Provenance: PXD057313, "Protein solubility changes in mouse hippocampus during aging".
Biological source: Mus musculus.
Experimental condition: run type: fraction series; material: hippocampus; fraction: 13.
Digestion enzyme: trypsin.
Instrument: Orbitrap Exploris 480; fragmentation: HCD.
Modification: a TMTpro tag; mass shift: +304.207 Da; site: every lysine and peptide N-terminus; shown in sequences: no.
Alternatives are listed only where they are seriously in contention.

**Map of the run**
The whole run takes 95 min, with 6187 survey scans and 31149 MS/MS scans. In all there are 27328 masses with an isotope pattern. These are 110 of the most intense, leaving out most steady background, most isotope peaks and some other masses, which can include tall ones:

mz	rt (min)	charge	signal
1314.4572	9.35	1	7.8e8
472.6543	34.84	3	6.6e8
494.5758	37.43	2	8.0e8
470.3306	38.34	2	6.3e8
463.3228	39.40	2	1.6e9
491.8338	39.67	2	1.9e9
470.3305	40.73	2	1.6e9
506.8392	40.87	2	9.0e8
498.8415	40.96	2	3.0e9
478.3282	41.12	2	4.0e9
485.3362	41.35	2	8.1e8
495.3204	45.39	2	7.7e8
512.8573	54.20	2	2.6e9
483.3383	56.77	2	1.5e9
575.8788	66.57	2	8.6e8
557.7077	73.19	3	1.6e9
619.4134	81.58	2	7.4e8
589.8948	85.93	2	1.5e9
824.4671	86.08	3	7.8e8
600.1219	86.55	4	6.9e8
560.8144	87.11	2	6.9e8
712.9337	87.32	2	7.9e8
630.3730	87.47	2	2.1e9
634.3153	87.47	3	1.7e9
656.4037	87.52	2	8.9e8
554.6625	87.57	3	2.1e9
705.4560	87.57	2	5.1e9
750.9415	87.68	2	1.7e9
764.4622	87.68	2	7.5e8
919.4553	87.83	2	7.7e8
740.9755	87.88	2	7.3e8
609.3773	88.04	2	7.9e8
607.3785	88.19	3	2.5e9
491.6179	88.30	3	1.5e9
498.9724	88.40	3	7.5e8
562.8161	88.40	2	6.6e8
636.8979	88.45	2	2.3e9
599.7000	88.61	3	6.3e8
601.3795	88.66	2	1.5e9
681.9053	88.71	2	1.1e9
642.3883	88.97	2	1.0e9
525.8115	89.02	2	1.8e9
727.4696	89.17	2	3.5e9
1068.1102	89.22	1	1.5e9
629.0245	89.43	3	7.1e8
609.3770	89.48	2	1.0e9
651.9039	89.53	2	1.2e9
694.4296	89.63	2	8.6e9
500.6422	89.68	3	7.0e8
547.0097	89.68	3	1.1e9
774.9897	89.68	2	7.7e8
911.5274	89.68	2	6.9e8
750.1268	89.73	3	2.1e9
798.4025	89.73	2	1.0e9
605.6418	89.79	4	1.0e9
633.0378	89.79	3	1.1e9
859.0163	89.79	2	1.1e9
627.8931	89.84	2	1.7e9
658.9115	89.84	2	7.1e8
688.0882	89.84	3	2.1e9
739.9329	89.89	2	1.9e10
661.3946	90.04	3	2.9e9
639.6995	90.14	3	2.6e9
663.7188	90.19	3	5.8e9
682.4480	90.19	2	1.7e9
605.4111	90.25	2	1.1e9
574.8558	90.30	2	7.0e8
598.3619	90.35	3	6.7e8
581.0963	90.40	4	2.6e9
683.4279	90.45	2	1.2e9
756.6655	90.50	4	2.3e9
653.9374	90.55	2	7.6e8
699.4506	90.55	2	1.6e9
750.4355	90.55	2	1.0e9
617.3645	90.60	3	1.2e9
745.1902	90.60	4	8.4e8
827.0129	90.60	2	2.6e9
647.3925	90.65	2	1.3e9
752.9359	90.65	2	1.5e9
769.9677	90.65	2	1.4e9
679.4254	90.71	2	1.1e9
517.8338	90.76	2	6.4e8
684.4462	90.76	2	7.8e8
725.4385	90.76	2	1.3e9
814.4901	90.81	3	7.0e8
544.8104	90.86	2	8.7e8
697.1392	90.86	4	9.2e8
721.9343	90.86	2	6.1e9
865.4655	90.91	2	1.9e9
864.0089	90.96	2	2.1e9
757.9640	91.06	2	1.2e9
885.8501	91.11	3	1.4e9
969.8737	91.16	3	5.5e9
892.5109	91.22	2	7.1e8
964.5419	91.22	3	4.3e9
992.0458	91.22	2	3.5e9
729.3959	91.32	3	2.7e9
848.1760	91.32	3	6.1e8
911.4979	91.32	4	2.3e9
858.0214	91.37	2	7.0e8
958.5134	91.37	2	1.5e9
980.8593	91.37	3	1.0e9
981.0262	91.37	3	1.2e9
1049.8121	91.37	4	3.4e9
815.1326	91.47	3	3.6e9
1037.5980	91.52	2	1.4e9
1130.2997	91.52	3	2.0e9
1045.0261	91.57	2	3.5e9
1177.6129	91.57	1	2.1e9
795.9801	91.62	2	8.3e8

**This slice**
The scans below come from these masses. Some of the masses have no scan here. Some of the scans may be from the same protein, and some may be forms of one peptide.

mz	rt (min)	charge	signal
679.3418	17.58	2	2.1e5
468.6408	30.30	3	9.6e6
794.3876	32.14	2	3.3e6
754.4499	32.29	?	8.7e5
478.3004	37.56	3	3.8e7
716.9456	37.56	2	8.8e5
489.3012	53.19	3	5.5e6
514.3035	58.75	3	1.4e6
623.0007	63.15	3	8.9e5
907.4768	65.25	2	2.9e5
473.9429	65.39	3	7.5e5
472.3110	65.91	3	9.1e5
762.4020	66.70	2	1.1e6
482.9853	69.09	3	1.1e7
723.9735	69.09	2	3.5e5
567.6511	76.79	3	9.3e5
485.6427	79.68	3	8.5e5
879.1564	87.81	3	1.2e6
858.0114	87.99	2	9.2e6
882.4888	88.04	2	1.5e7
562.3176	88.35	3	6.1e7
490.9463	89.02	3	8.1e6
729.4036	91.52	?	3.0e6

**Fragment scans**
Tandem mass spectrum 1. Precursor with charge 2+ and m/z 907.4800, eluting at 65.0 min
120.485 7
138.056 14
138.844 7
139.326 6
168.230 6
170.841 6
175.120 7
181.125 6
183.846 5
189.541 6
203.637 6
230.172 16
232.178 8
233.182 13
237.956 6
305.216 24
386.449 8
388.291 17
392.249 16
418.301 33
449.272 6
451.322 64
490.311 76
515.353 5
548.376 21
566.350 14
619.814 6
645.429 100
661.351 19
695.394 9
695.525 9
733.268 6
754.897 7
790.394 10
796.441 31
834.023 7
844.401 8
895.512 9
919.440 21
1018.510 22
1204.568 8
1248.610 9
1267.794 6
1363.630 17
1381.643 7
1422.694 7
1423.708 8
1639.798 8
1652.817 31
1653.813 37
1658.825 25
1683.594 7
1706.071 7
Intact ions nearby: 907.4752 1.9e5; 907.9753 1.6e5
Fragment annotation:
y1 +K: 451.32
y2 +D: 566.35
y3 +E: 695.39
y4 +T: 796.44
y5 +V: 895.51
y10: 1422.69
b1 +S: 392.25
b2 +G: 449.27
b4 +PD: 661.35
b5 +E: 790.39
b6 +E: 919.44
b7 +V: 1018.51
b9 +TE: 1248.61
b10 +D: 1363.63
intact tag: 305.22
y10 iso1: 1423.71
Putative peptide: SGPDEEVTEDK
Reliability: 99%
Protein: Ankyrin-3 (Ank3, G5E8K5)

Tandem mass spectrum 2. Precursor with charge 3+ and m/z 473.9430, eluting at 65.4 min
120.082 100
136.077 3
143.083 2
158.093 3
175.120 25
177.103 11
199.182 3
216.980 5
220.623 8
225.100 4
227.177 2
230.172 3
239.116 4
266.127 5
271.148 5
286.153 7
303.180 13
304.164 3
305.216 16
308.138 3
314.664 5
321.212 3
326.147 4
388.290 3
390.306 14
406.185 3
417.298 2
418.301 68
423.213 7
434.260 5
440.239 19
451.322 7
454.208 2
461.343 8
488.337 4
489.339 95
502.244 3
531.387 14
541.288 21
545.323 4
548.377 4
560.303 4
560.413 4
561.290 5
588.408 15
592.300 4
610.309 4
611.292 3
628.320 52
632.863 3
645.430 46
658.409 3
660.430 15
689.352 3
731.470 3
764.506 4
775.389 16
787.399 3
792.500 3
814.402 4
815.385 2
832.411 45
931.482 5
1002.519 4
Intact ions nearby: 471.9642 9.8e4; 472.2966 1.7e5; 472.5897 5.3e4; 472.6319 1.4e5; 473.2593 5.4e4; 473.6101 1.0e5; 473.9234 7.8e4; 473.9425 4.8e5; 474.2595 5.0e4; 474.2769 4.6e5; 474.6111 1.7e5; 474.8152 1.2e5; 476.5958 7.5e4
Fragment annotation:
y1 +R: 175.12
y2 +Q: 303.18
y3 +H: 440.24
y3++: 220.62
y4 +T: 541.29
y4++: 271.15
y5 +S: 628.32
y5++: 314.66
y6 +F: 775.39
y7 +G: 832.41
y8 +V: 931.48
y9 +A: 1002.52
b1 +L: 418.30
b2 +A: 489.34
b3 +V: 588.41
b4 +G: 645.43
b5 +F: 792.50
y1-NH3: 158.09
y2-NH3: 286.15
y3-NH3: 423.21
y5-H2O: 610.31
y5-NH3: 611.29
y7-H2O: 814.40
y7-NH3: 815.39
a1: 390.31
a2: 461.34
a3: 560.41
a5: 764.51
int. TH: 239.12
int. HQ: 266.13
int. STH-H2O: 308.14
int. STH: 326.15
int. STHQ: 454.21
immonium F: 120.08
intact tag: 305.22
Putative peptide: LAVGFSTHQR
Reliability: 99%
Protein: Neurexin-2 (Nrxn2, E9Q7X7)

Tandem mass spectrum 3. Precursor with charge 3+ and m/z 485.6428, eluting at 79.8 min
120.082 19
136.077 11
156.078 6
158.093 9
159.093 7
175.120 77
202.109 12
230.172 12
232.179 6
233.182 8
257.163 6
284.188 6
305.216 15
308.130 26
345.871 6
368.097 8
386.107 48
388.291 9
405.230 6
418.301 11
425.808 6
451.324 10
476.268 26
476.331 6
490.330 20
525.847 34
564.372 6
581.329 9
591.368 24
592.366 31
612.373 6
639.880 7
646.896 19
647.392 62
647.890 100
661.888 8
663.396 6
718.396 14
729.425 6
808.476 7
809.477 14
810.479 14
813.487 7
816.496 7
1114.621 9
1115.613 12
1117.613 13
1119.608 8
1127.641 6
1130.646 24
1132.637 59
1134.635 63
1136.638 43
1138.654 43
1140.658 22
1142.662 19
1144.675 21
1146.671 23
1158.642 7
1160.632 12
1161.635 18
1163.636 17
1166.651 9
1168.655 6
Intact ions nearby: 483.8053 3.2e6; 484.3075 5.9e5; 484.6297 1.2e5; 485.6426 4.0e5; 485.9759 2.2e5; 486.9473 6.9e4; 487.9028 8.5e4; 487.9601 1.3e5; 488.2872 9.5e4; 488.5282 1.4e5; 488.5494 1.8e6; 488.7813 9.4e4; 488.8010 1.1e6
Fragment annotation:
y1 +R: 175.12
y3 +MV: 405.23
y4 +A: 476.27
y6 +IE: 718.40
b2++ +KI: 425.81
b3++ +E: 490.33
b4++ +A: 525.85
b5++ +M: 591.37
y1-NH3: 158.09
y2-NH3: 257.16
intact tag: 305.22
Putative peptide: KIEAMVR
Reliability: 99%
Protein: WD repeat-containing protein 19 (Wdr19, Q3UGF1)

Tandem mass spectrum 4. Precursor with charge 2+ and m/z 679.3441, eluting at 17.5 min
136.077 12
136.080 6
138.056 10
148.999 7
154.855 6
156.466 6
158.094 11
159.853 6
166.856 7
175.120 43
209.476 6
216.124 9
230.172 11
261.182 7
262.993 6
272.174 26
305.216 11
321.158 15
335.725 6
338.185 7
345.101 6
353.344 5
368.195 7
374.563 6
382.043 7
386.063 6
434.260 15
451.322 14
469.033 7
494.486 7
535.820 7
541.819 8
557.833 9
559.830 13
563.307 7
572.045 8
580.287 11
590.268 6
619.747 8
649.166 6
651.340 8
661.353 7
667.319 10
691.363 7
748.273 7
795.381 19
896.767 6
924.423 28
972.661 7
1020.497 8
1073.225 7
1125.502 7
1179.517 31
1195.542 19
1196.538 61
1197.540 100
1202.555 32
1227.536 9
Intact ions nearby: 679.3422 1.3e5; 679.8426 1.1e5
Fragment annotation:
y1 +R: 175.12
y2 +Y: 338.19
y5 +AGN: 580.29
y6 +S: 667.32
y7 +Q: 795.38
y8 +E: 924.42
b1 +E: 434.26
b2 +E: 563.31
b3 +Q: 691.36
b7: 1020.50
y1-NH3: 158.09
y2-NH3: 321.16
immonium Y: 136.08
intact tag: 305.22
Putative peptide: EEQSAGNYR
Reliability: 99%
Protein: WD repeat-containing protein 19 (Wdr19, Q3UGF1)

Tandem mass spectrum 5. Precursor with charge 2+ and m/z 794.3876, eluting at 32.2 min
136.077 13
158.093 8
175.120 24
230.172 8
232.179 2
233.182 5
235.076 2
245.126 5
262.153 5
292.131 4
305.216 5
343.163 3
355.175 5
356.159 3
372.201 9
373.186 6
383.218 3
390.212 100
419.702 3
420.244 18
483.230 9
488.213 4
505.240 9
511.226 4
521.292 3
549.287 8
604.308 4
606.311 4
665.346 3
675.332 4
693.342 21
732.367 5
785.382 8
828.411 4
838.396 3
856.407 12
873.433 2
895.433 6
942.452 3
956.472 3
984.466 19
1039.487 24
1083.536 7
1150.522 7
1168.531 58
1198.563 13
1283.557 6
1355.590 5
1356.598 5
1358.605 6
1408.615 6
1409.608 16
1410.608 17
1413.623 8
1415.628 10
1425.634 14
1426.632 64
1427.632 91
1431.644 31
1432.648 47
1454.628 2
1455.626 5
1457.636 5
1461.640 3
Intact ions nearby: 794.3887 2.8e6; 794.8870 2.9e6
Fragment annotation:
y1 +R: 175.12
y2 +S: 262.15
y3 +Q: 390.21
y4 +D: 505.24
y5 +V: 604.31
y6 +Q: 732.37
y7 +Y: 895.43
y9 +GS: 1039.49
y10 +E: 1168.53
b1 +D: 420.24
b2 +E: 549.29
b3 +G: 606.31
b4 +S: 693.34
b5 +Y: 856.41
b6 +Q: 984.47
b7 +V: 1083.54
b8 +D: 1198.56
y1-NH3: 158.09
y2-NH3: 245.13
y3-H2O: 372.20
y3-NH3: 373.19
y4-NH3: 488.21
y10-H2O: 1150.52
b4-H2O: 675.33
b5-H2O: 838.40
a2: 521.29
a4: 665.35
a5: 828.41
a6: 956.47
prec-H2O++: 785.38
int. YQ: 292.13
int. QVD: 343.16
immonium Y: 136.08
intact tag: 305.22
Putative peptide: DEGSYQVDQSR
Reliability: 99%
Protein: Neurexin-2 (Nrxn2, E9Q7X7)

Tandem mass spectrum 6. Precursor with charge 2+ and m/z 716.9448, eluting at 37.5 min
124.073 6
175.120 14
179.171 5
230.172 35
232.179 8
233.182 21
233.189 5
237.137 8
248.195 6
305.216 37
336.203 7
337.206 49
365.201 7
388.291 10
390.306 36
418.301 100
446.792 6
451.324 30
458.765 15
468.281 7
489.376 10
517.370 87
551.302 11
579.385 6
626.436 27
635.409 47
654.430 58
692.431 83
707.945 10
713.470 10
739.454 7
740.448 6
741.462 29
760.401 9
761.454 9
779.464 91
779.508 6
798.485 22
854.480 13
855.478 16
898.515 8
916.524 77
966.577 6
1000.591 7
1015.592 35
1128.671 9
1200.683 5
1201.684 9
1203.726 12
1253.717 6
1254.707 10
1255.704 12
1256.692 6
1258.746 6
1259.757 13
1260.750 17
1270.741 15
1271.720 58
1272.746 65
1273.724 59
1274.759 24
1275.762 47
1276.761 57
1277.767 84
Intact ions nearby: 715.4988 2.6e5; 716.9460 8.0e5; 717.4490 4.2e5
Fragment annotation:
y1 +K: 451.32
y3 +PS: 635.41
y4 +G: 692.43
y5 +S: 779.46
y6 +H: 916.52
y6++: 458.77
y7 +V: 1015.59
b1 +L: 418.30
b2 +V: 517.37
b3 +H: 654.43
b4 +S: 741.46
b5 +G: 798.49
y5-H2O: 761.45
y6-H2O: 898.52
a1: 390.31
a2: 489.38
a3: 626.44
a4: 713.47
prec-H2O++: 707.95
int. VH: 237.14
intact tag: 305.22
Putative peptide: LVHSGPSK
Reliability: 98%
Protein: Alpha-1-syntrophin (Snta1, Q61234)

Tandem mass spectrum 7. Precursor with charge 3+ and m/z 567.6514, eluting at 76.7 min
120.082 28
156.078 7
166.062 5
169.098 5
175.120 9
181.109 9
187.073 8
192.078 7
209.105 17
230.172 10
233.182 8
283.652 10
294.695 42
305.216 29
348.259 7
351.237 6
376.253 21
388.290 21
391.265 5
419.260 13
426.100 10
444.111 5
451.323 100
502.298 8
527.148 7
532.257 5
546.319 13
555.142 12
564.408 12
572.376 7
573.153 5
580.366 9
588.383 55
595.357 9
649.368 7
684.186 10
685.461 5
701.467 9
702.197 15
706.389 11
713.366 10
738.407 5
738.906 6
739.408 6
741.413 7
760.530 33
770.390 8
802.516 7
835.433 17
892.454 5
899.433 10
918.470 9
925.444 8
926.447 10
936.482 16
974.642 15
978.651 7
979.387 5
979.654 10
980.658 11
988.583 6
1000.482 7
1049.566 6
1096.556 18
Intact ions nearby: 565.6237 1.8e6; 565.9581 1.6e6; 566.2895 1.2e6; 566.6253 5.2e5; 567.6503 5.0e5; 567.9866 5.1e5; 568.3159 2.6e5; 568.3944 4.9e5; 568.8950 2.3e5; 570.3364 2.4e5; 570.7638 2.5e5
Fragment annotation:
y1 +K: 451.32
y2 +H: 588.38
y2++: 294.70
y3 +L: 701.47
y3++: 351.24
y4 +T: 802.52
y6 +GE: 988.58
b1 +N: 419.26
b3 +M(ox)F: 713.37
b4 +G: 770.39
b5 +E: 899.43
b6 +T: 1000.48
b2-CH4SO: 502.30
b3-CH4SO: 649.37
b4-CH4SO: 706.39
b5-CH4SO: 835.43
b6-CH4SO: 936.48
b7-CH4SO: 1049.57
a1: 391.27
prec-CH4SO+++: 546.32
immonium F: 120.08
intact tag: 305.22
Putative peptide: NM(ox)FGETLHK
Reliability: 99%
Protein: Neurofibromin (Nf1, Q04690)

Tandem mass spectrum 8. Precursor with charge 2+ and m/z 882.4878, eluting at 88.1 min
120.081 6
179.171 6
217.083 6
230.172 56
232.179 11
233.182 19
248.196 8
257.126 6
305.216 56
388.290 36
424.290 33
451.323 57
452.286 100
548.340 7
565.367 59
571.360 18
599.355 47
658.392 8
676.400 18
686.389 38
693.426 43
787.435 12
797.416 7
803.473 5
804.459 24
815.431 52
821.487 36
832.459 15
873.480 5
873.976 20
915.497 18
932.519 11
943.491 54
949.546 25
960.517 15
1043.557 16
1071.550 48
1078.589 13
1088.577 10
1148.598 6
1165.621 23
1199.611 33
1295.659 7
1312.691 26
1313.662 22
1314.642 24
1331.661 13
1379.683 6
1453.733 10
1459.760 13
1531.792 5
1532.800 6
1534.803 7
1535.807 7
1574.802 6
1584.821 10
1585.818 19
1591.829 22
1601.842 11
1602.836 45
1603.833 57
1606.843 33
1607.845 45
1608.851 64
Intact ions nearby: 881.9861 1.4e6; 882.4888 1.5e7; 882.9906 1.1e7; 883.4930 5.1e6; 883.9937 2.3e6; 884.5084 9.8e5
Fragment annotation:
y1 +K: 451.32
y2 +N: 565.37
y3 +Q: 693.43
y4 +Q: 821.49
y5 +Q: 949.55
y6 +E: 1078.59
y7 +S: 1165.62
y8 +F: 1312.69
b1 +F: 452.29
b2 +F: 599.36
b3 +S: 686.39
b4 +E: 815.43
b5 +Q: 943.49
b6 +Q: 1071.55
b7 +Q: 1199.61
b8 +N: 1313.66
y2-NH3: 548.34
y3-NH3: 676.40
y4-H2O: 803.47
y4-NH3: 804.46
y5-NH3: 932.52
y7-NH3: 1148.60
b4-H2O: 797.42
a1: 424.29
a2: 571.36
a3: 658.39
a4: 787.44
a5: 915.50
a6: 1043.56
prec-H2O++: 873.48
prec-NH3++: 873.98
int. SE: 217.08
int. QQ: 257.13
immonium F: 120.08
intact tag: 305.22
Putative peptide: FFSEQQQNK
Reliability: 99%
Protein: Protein PRRC2C (Prrc2c, Q3TLH4)

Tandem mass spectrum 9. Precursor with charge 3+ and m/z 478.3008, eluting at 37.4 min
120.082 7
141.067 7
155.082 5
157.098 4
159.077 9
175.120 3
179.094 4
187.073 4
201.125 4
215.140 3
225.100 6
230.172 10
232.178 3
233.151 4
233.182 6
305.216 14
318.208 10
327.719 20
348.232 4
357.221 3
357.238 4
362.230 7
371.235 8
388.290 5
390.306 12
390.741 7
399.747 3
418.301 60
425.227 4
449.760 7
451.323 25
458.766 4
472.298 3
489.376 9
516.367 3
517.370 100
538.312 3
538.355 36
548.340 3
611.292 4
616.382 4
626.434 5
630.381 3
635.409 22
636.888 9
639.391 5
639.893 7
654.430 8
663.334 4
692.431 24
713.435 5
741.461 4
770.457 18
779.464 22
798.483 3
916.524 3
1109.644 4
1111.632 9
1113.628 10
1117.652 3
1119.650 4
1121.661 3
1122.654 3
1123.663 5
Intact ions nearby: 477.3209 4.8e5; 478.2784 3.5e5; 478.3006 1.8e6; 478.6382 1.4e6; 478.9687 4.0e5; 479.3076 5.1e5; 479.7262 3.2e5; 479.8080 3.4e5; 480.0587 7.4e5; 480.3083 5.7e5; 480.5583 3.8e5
The same neutral mass as scan 6, at another charge and at about the same time. Shared peaks include that scan's b4, b5, y1, y3, y4, y5, y6 and y6++.
Fragment annotation:
y1 +K: 451.32
y2 +S: 538.36
y3 +P: 635.41
y3++: 318.21
y4 +G: 692.43
y5 +S: 779.46
y6 +H: 916.52
y6++: 458.77
b1 +L: 418.30
b2 +V: 517.37
b3 +H: 654.43
b3++: 327.72
b4 +S: 741.46
b4++: 371.24
b5 +G: 798.48
b5++: 399.75
y6-H2O++: 449.76
b4-H2O++: 362.23
b5-H2O++: 390.74
a1: 390.31
a2: 489.38
a3: 626.43
prec-H2O+++: 472.30
int. GP: 155.08
int. HS: 225.10
intact tag: 305.22
Putative peptide: LVHSGPSK
Reliability: 99%
Protein: Alpha-1-syntrophin (Snta1, Q61234)

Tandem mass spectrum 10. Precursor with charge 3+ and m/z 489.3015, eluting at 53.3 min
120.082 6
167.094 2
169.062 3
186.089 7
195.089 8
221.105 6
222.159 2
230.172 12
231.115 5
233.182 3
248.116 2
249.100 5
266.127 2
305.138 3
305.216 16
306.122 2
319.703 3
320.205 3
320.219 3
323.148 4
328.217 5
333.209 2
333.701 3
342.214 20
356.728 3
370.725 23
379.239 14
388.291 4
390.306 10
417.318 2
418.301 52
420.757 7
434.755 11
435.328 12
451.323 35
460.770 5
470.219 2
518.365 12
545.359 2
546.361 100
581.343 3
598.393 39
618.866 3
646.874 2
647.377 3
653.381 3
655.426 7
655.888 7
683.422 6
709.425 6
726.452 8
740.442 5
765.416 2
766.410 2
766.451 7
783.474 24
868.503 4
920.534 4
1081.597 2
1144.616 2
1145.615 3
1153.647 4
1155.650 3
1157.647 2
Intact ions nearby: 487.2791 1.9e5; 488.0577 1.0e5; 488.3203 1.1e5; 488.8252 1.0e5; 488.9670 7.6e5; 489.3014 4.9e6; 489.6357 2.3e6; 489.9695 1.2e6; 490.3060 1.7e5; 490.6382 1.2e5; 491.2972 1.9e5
Fragment annotation:
y1 +K: 451.32
y2 +F: 598.39
y3 +Q: 726.45
y4 +G: 783.47
y5 +H: 920.53
y5++: 460.77
b1 +L: 418.30
b2 +Q: 546.36
b3 +H: 683.42
b3++: 342.21
b4 +G: 740.44
b4++: 370.73
b5 +Q: 868.50
b5++: 434.76
y3-NH3: 709.43
y4-NH3: 766.45
b3-H2O++: 333.21
b3-NH3++: 333.70
a1: 390.31
a2: 518.37
a3: 655.43
int. HG-CO: 167.09
int. GQ: 186.09
int. HG: 195.09
int. QH: 266.13
int. QHG: 323.15
int. HGQF: 470.22
immonium F: 120.08
intact tag: 305.22
Putative peptide: LQHGQFK
Reliability: 99%
Protein: Plexin-B1 (Plxnb1, Q8CJH3)

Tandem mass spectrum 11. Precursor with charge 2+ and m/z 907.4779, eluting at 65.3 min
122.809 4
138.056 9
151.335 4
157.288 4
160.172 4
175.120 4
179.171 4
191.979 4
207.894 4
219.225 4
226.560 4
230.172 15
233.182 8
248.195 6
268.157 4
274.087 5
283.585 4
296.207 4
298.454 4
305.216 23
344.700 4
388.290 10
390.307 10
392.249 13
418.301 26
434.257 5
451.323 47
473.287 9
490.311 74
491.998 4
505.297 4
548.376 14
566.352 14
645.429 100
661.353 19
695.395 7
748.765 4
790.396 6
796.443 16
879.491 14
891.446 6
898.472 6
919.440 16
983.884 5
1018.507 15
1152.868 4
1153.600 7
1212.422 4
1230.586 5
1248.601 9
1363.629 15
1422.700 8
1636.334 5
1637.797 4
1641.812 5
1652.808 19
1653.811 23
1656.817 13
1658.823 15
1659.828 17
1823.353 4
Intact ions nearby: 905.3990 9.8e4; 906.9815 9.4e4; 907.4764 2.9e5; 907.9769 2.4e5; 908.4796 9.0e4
The same precursor as scan 1 and at about the same time. The peaks in common include that scan's b7, b9, b10, y1, y2, y3, y4 and y10.
Fragment annotation:
y1 +K: 451.32
y2 +D: 566.35
y3 +E: 695.40
y4 +T: 796.44
y7 +EEV: 1153.60
y10 +GPD: 1422.70
b1 +S: 392.25
b4 +GPD: 661.35
b5 +E: 790.40
b6 +E: 919.44
b7 +V: 1018.51
b9 +TE: 1248.60
b10 +D: 1363.63
b9-H2O: 1230.59
a6: 891.45
prec-H2O++: 898.47
intact tag: 305.22
Putative peptide: SGPDEEVTEDK
Reliability: 99%
Protein: Ankyrin-3 (Ank3, G5E8K5)

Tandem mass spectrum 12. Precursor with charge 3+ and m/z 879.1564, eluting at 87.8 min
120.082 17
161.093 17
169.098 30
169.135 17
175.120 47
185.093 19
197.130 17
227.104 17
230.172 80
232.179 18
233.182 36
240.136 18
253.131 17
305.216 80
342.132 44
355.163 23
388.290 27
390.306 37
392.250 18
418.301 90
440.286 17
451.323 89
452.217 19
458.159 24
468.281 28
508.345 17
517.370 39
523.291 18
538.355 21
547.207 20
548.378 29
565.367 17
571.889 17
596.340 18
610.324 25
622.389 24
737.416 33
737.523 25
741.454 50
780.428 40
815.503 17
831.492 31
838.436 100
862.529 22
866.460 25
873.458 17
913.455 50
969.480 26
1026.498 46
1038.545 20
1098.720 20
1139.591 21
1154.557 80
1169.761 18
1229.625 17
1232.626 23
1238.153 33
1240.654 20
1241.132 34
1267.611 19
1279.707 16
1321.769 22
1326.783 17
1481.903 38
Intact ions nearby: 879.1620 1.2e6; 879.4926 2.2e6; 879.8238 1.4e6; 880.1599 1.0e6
Fragment annotation:
y1 +K: 451.32
y4 +NTK: 1098.72
y5 +A: 1169.76
y8 +PSQ: 1481.90
y8++: 741.45
b1 +S: 392.25
b2 +M: 523.29
b3 +S: 610.32
b5 +LD: 838.44
b6 +M: 969.48
b7 +G: 1026.50
b8 +Q: 1154.56
intact tag: 305.22
Putative peptide: SMSLDMGQPSQANTKK
Reliability: 99%
Protein: Neurofibromin (Nf1, Q04690)

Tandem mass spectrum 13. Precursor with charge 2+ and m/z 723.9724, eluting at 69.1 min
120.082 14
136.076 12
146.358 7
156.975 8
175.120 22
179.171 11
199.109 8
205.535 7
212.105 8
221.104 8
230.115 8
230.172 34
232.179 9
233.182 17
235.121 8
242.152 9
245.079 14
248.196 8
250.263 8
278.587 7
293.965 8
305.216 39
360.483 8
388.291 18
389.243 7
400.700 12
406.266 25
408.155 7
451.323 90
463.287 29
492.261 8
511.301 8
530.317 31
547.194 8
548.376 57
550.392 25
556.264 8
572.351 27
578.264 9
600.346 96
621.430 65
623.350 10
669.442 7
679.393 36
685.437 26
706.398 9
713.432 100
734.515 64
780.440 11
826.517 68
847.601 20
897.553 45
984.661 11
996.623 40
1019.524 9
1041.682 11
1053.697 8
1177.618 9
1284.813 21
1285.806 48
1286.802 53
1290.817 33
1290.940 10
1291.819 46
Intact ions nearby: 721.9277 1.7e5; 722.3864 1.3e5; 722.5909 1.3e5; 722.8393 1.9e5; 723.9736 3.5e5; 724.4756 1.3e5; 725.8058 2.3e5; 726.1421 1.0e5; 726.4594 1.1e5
Fragment annotation:
y1 +K: 451.32
y2 +V: 550.39
y3 +A: 621.43
y4 +I: 734.52
y5 +I: 847.60
y6 +H: 984.66
y7 +G: 1041.68
b1 +T: 406.27
b2 +G: 463.29
b3 +H: 600.35
b4 +I: 713.43
b5 +I: 826.52
b6 +A: 897.55
b7 +V: 996.62
a3: 572.35
a4: 685.44
intact tag: 305.22
Putative peptide: TGHIIAVK
Reliability: 99%
Protein: Dual specificity mitogen-activated protein kinase kinase 7 (Map2k7, Q8CE90)

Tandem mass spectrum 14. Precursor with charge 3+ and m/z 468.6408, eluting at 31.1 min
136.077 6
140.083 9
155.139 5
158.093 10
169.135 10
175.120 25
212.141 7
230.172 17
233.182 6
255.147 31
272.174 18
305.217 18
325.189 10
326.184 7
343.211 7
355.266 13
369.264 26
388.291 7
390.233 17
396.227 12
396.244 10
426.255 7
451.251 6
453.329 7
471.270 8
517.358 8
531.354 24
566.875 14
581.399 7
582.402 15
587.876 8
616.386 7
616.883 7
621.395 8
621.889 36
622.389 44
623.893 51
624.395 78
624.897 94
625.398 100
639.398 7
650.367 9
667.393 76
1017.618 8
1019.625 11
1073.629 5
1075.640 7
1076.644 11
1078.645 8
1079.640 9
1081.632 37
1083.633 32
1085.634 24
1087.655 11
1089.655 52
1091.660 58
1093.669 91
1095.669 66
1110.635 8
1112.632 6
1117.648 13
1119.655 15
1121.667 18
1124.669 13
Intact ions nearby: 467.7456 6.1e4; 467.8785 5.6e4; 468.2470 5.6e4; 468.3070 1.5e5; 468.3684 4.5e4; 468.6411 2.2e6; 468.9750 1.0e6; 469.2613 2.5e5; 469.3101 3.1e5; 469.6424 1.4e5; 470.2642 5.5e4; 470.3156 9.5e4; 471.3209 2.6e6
Fragment annotation:
y1 +R: 175.12
y2 +P: 272.17
y3 +A: 343.21
y4 +Q: 471.27
y6 +PV: 667.39
b1++ +K: 369.26
b4++ +PVQ: 531.35
b5++ +A: 566.88
y1-NH3: 158.09
y2-NH3: 255.15
y3-NH3: 326.18
y6-NH3: 650.37
intact tag: 305.22
Putative peptide: KPVQAPR
Reliability: 98%
Protein: Solute carrier family 12 member 5 (Slc12a5, Q91V14)

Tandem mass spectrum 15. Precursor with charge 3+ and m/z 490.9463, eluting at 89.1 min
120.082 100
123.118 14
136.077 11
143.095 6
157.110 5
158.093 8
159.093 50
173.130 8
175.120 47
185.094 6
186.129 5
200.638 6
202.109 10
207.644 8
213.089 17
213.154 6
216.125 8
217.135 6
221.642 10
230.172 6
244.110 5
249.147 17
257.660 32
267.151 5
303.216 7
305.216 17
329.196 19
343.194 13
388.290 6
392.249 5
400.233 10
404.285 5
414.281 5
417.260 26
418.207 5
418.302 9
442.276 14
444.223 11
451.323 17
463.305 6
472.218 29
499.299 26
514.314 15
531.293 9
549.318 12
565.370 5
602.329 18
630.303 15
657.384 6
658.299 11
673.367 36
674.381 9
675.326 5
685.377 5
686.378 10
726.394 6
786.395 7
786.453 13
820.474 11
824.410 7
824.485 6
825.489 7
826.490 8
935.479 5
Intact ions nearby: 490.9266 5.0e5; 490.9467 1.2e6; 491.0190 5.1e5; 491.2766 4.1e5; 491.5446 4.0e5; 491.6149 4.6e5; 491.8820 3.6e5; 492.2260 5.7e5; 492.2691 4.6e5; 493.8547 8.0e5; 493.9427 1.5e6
Fragment annotation:
y1 +R: 175.12
y3 +QD: 418.21
y4 +L: 531.29
y5 +A: 602.33
y6 +A: 673.37
y7 +L: 786.45
b1 +H: 442.28
b1++: 221.64
b2 +G: 499.30
b3 +W: 685.38
b3++: 343.19
y1-H2O: 157.11
y1-NH3: 158.09
a1: 414.28
a3: 657.38
immonium W: 159.09
intact tag: 305.22
Putative peptide: HGWLAALQDR
Reliability: 99%
Protein: Nurim (Nrm, Q8VC65)

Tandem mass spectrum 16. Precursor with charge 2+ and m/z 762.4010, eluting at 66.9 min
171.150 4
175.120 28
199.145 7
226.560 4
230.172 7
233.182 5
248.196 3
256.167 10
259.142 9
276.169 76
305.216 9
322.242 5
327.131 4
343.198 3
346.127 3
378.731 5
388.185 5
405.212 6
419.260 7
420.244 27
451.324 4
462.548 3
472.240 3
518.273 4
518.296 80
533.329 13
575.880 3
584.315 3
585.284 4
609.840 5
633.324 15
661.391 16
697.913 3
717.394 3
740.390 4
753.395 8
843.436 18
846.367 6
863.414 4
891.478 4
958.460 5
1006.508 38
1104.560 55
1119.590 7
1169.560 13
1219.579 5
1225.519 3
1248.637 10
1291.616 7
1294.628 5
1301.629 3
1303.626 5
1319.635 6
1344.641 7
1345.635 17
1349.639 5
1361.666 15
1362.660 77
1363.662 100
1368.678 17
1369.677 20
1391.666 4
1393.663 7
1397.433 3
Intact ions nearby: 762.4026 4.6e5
Fragment annotation:
y1 +R: 175.12
y2 +T: 276.17
y3 +E: 405.21
y4 +I: 518.30
y5 +D: 633.32
y7 +TE: 863.41
y9 +IQ: 1104.56
b1 +D: 420.24
b2 +I: 533.33
b3 +Q: 661.39
b5 +TE: 891.48
b6 +D: 1006.51
b7 +I: 1119.59
b8 +E: 1248.64
y2-NH3: 259.14
y3-NH3: 388.19
prec-H2O++: 753.40
int. IQT: 343.20
int. TED: 346.13
int. IQTE: 472.24
intact tag: 305.22
Putative peptide: DIQTEDIETR
Reliability: 99%
Protein: Cytoplasmic dynein 2 intermediate chain 1 (Dync2i1, Q8C761)

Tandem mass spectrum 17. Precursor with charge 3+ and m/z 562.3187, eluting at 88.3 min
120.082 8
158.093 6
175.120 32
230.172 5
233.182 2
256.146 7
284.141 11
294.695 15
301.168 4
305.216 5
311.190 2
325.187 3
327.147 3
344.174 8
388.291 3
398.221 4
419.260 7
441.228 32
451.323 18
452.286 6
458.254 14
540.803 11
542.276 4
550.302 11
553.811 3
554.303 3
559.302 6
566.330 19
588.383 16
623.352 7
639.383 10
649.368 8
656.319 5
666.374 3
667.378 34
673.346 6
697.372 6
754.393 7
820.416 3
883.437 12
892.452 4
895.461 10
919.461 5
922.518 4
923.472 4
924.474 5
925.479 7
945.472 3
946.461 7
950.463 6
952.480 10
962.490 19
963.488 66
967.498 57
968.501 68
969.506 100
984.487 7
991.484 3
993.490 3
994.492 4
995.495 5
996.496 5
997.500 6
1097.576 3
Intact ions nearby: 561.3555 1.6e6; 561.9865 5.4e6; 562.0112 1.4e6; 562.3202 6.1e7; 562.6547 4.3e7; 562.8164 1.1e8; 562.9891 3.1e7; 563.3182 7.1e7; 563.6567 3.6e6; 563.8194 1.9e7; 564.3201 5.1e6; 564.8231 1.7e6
Compared with scan 7, the neutral mass is about 16.00 Da lighter. The peaks in common include that scan's b1, y1, y2 and y2++. Moved by the same mass: scan 7's b3 to 697.37, b4 to 754.39, b5 to 883.44, b6 to 984.49.
Fragment annotation:
y1 +K: 451.32
y2 +H: 588.38
y2++: 294.70
b1 +N: 419.26
b2 +M: 550.30
b3 +F: 697.37
b4 +G: 754.39
b5 +E: 883.44
b6 +T: 984.49
b7 +L: 1097.58
immonium F: 120.08
intact tag: 305.22
Putative peptide: NMFGETLHK
Reliability: 90%
Protein: Neurofibromin (Nf1, Q04690)

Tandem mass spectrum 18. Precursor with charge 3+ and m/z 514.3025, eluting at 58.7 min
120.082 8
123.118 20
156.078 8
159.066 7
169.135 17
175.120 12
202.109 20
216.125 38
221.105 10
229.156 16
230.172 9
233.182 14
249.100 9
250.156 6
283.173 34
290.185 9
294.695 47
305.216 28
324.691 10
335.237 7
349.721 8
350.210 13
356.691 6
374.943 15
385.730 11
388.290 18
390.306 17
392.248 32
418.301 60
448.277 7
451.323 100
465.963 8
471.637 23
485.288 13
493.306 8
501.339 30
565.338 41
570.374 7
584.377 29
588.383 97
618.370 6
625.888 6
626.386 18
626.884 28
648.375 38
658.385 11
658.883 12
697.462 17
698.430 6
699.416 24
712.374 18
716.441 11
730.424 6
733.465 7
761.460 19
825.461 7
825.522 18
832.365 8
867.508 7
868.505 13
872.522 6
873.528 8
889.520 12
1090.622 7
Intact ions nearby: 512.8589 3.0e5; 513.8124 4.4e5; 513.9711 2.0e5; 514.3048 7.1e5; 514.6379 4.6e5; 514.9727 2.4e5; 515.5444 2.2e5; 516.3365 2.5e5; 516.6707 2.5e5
Fragment annotation:
y1 +K: 451.32
y2 +H: 588.38
y2++: 294.70
y3 +Q: 716.44
b1 +L: 418.30
b2 +M(ox): 565.34
b3 +M(ox): 712.37
b4 +L: 825.46
y2-H2O: 570.37
y3-H2O: 698.43
y3-NH3: 699.42
y3-NH3++: 350.21
b2-CH4SO: 501.34
b3-CH4SO: 648.38
b4-CH4SO: 761.46
b5-CH4SO: 889.52
a1: 390.31
intact tag: 305.22
Putative peptide: LM(ox)M(ox)LQHK
Reliability: 99%
Protein: Kinesin-like protein KIF21A (Kif21a, Q9QXL2)

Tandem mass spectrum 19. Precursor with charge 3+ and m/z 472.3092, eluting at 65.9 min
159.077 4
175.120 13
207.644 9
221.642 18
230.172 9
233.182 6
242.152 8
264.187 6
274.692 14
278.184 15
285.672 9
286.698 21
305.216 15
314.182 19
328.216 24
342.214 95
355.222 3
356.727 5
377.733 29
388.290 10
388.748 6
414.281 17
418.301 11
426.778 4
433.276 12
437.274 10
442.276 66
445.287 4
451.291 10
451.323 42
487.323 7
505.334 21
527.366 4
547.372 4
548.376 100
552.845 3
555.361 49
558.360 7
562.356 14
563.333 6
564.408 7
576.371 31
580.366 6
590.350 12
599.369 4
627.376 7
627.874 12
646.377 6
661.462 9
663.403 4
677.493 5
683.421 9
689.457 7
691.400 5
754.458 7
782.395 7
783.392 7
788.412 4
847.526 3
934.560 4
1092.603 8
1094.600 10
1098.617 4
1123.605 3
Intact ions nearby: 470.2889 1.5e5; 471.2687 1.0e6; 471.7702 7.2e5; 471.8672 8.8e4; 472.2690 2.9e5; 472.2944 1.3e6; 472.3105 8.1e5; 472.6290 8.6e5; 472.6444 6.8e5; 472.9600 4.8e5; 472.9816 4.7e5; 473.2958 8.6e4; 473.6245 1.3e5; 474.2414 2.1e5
Fragment annotation:
y1 +K: 451.32
y2 +P: 548.38
y2++: 274.69
y3 +L: 661.46
y6++ +LQA: 487.32
b1 +H: 442.28
b1++: 221.64
b2 +L: 555.36
b2++: 278.18
b3 +Q: 683.42
b3++: 342.21
b4 +A: 754.46
b4++: 377.73
a1: 414.28
a2: 527.37
int. LQ: 242.15
intact tag: 305.22
Putative peptide: HLQALPK
Reliability: 90%
Protein: Slit homolog 1 protein (Slit1, Q80TR4)

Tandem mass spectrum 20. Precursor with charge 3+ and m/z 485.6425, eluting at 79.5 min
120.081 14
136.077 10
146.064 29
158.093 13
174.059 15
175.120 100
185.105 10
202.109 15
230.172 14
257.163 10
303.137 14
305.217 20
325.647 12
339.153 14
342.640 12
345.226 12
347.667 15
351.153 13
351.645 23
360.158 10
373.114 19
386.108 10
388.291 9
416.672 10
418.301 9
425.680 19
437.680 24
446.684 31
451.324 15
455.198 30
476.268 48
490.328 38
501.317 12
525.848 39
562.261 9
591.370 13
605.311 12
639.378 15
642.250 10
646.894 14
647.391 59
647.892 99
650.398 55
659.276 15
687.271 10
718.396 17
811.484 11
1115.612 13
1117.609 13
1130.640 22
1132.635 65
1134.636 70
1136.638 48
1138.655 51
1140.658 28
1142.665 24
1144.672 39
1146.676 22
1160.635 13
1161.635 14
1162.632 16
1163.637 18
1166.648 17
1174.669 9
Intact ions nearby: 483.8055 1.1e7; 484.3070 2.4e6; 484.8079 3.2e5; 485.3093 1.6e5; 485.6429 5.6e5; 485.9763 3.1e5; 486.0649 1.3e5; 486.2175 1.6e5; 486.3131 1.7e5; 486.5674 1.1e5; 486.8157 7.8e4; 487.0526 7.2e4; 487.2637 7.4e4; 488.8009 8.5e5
The same precursor as scan 3 and at about the same time. The peaks in common include that scan's b3++, b4++, b5++, y1, y4 and y6.
Fragment annotation:
y1 +R: 175.12
y4 +AMV: 476.27
y5 +E: 605.31
y6 +I: 718.40
b3++ +KIE: 490.33
b4++ +A: 525.85
b5++ +M: 591.37
y1-NH3: 158.09
y2-NH3: 257.16
intact tag: 305.22
Putative peptide: KIEAMVR
Reliability: 99%
Protein: WD repeat-containing protein 19 (Wdr19, Q3UGF1)

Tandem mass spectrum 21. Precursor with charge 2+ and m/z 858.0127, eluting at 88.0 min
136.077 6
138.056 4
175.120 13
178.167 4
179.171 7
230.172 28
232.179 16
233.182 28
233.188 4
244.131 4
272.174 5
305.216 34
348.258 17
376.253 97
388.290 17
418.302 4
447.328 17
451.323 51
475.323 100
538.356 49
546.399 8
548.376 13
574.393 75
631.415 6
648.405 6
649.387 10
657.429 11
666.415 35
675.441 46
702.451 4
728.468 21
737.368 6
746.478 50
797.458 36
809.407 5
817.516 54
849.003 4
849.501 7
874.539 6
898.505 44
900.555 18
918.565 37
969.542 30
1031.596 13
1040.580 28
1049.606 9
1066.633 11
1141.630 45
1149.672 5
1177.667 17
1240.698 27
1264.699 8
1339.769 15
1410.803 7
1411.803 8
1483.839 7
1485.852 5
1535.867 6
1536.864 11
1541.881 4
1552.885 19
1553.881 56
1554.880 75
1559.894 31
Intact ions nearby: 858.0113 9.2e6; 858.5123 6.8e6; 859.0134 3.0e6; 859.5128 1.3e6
Fragment annotation:
y1 +K: 451.32
y2 +S: 538.36
y3 +Q: 666.42
y4 +M: 797.46
y5 +T: 898.51
y6 +A: 969.54
y7 +A: 1040.58
y8 +T: 1141.63
y9 +V: 1240.70
y10 +V: 1339.77
b1 +A: 376.25
b2 +V: 475.32
b3 +V: 574.39
b4 +T: 675.44
b5 +A: 746.48
b6 +A: 817.52
b7 +T: 918.57
b8 +M: 1049.61
b9 +Q: 1177.67
b10 +S: 1264.70
y3-H2O: 648.41
y3-NH3: 649.39
b4-H2O: 657.43
b5-H2O: 728.47
b7-H2O: 900.56
b8-H2O: 1031.60
a1: 348.26
a2: 447.33
a3: 546.40
a9: 1149.67
prec-H2O++: 849.00
prec-NH3++: 849.50
int. TAA: 244.13
intact tag: 305.22
Putative peptide: AVVTAATMQSK
Reliability: 99%
Protein: Metabotropic glutamate receptor 8 (Grm8, P47743)

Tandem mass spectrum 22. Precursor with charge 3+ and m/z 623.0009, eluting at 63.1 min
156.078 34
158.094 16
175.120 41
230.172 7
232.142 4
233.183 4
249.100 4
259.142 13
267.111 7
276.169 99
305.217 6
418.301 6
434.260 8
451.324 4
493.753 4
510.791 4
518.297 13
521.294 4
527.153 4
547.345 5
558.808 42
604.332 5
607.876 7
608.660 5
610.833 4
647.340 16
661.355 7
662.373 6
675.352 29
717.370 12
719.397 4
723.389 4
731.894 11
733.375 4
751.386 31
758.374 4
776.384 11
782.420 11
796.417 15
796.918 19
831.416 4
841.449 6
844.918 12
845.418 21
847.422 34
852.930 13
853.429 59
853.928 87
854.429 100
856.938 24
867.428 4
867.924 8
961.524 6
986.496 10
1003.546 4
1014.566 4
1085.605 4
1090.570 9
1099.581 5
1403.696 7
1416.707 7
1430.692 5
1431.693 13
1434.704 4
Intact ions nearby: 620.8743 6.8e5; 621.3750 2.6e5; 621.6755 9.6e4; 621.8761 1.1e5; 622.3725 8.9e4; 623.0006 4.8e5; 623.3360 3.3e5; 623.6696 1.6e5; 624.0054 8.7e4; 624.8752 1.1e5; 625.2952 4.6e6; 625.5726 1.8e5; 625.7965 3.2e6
Fragment annotation:
y1 +R: 175.12
y2 +T: 276.17
y4 +IE: 518.30
y5 +E: 647.34
y6 +E: 776.38
y7 +A: 847.42
y9++ +LR: 558.81
y12++ +STE: 717.37
b1 +E: 434.26
b2 +S: 521.29
b4 +TE: 751.39
b6++ +LR: 510.79
b8++ +AE: 610.83
b9++ +E: 675.35
b10++ +I: 731.89
b11++ +E: 796.42
y1-NH3: 158.09
y2-NH3: 259.14
y6-H2O: 758.37
y8-NH3: 986.50
y8-NH3++: 493.75
y9-NH3: 1099.58
y12-NH3: 1416.71
b3-H2O: 604.33
b4-H2O: 733.38
b6-NH3: 1003.55
a4: 723.39
intact tag: 305.22
b11++ iso1: 796.92
Putative peptide: ESTELRAEEIETR
Reliability: 99%
Protein: Liprin-alpha 4 (Ppfia4, B8QI36)

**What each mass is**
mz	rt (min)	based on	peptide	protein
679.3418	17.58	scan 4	EEQSAGNYR	Wdr19
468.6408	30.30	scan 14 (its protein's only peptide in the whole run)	KPVQAPR	Slc12a5 (rests on one peptide)
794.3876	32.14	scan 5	DEGSYQVDQSR	Nrxn2
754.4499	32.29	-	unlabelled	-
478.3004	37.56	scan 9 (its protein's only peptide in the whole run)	LVHSGPSK	Snta1 (rests on one peptide)
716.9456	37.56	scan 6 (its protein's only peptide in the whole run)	LVHSGPSK	Snta1 (rests on one peptide)
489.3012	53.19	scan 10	LQHGQFK	Plxnb1
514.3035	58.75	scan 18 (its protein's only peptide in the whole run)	LM(ox)M(ox)LQHK	Kif21a (rests on one peptide)
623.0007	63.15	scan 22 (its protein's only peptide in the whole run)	ESTELRAEEIETR	Ppfia4 (rests on one peptide)
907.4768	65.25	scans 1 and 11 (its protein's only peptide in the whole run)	SGPDEEVTEDK	Ank3 (rests on one peptide)
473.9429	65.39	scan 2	LAVGFSTHQR	Nrxn2
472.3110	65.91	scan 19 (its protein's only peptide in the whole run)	HLQALPK	Slit1 (rests on one peptide)
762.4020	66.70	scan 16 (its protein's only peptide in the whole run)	DIQTEDIETR	Dync2i1 (rests on one peptide)
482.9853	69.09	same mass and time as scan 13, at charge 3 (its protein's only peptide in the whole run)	TGHIIAVK	Map2k7 (rests on one peptide)
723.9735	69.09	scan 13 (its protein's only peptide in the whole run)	TGHIIAVK	Map2k7 (rests on one peptide)
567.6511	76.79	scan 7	NM(ox)FGETLHK	Nf1
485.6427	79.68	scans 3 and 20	KIEAMVR	Wdr19
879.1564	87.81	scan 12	SMSLDMGQPSQANTKK	Nf1
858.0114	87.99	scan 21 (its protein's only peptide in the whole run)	AVVTAATMQSK	Grm8 (rests on one peptide)
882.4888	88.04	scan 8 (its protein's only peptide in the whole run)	FFSEQQQNK	Prrc2c (rests on one peptide)
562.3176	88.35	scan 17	NMFGETLHK	Nf1
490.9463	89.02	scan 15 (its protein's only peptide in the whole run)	HGWLAALQDR	Nrm (rests on one peptide)
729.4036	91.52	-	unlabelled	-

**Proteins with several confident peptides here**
- Scans 2 and 5: 2 peptides of Neurexin-2 (Nrxn2, E9Q7X7). These scans cover residues 1165-1174 and 1662-1672 of its 1710 residues.
- Scans 3, 4 and 20: 2 peptides of WD repeat-containing protein 19 (Wdr19, Q3UGF1). These scans cover residues 1115-1123 and 1233-1239 of its 1341 residues.
- Scans 7, 12 and 17: 2 peptides of Neurofibromin (Nf1, Q04690). These scans cover residues 441-449 and 2523-2538 of its 2841 residues.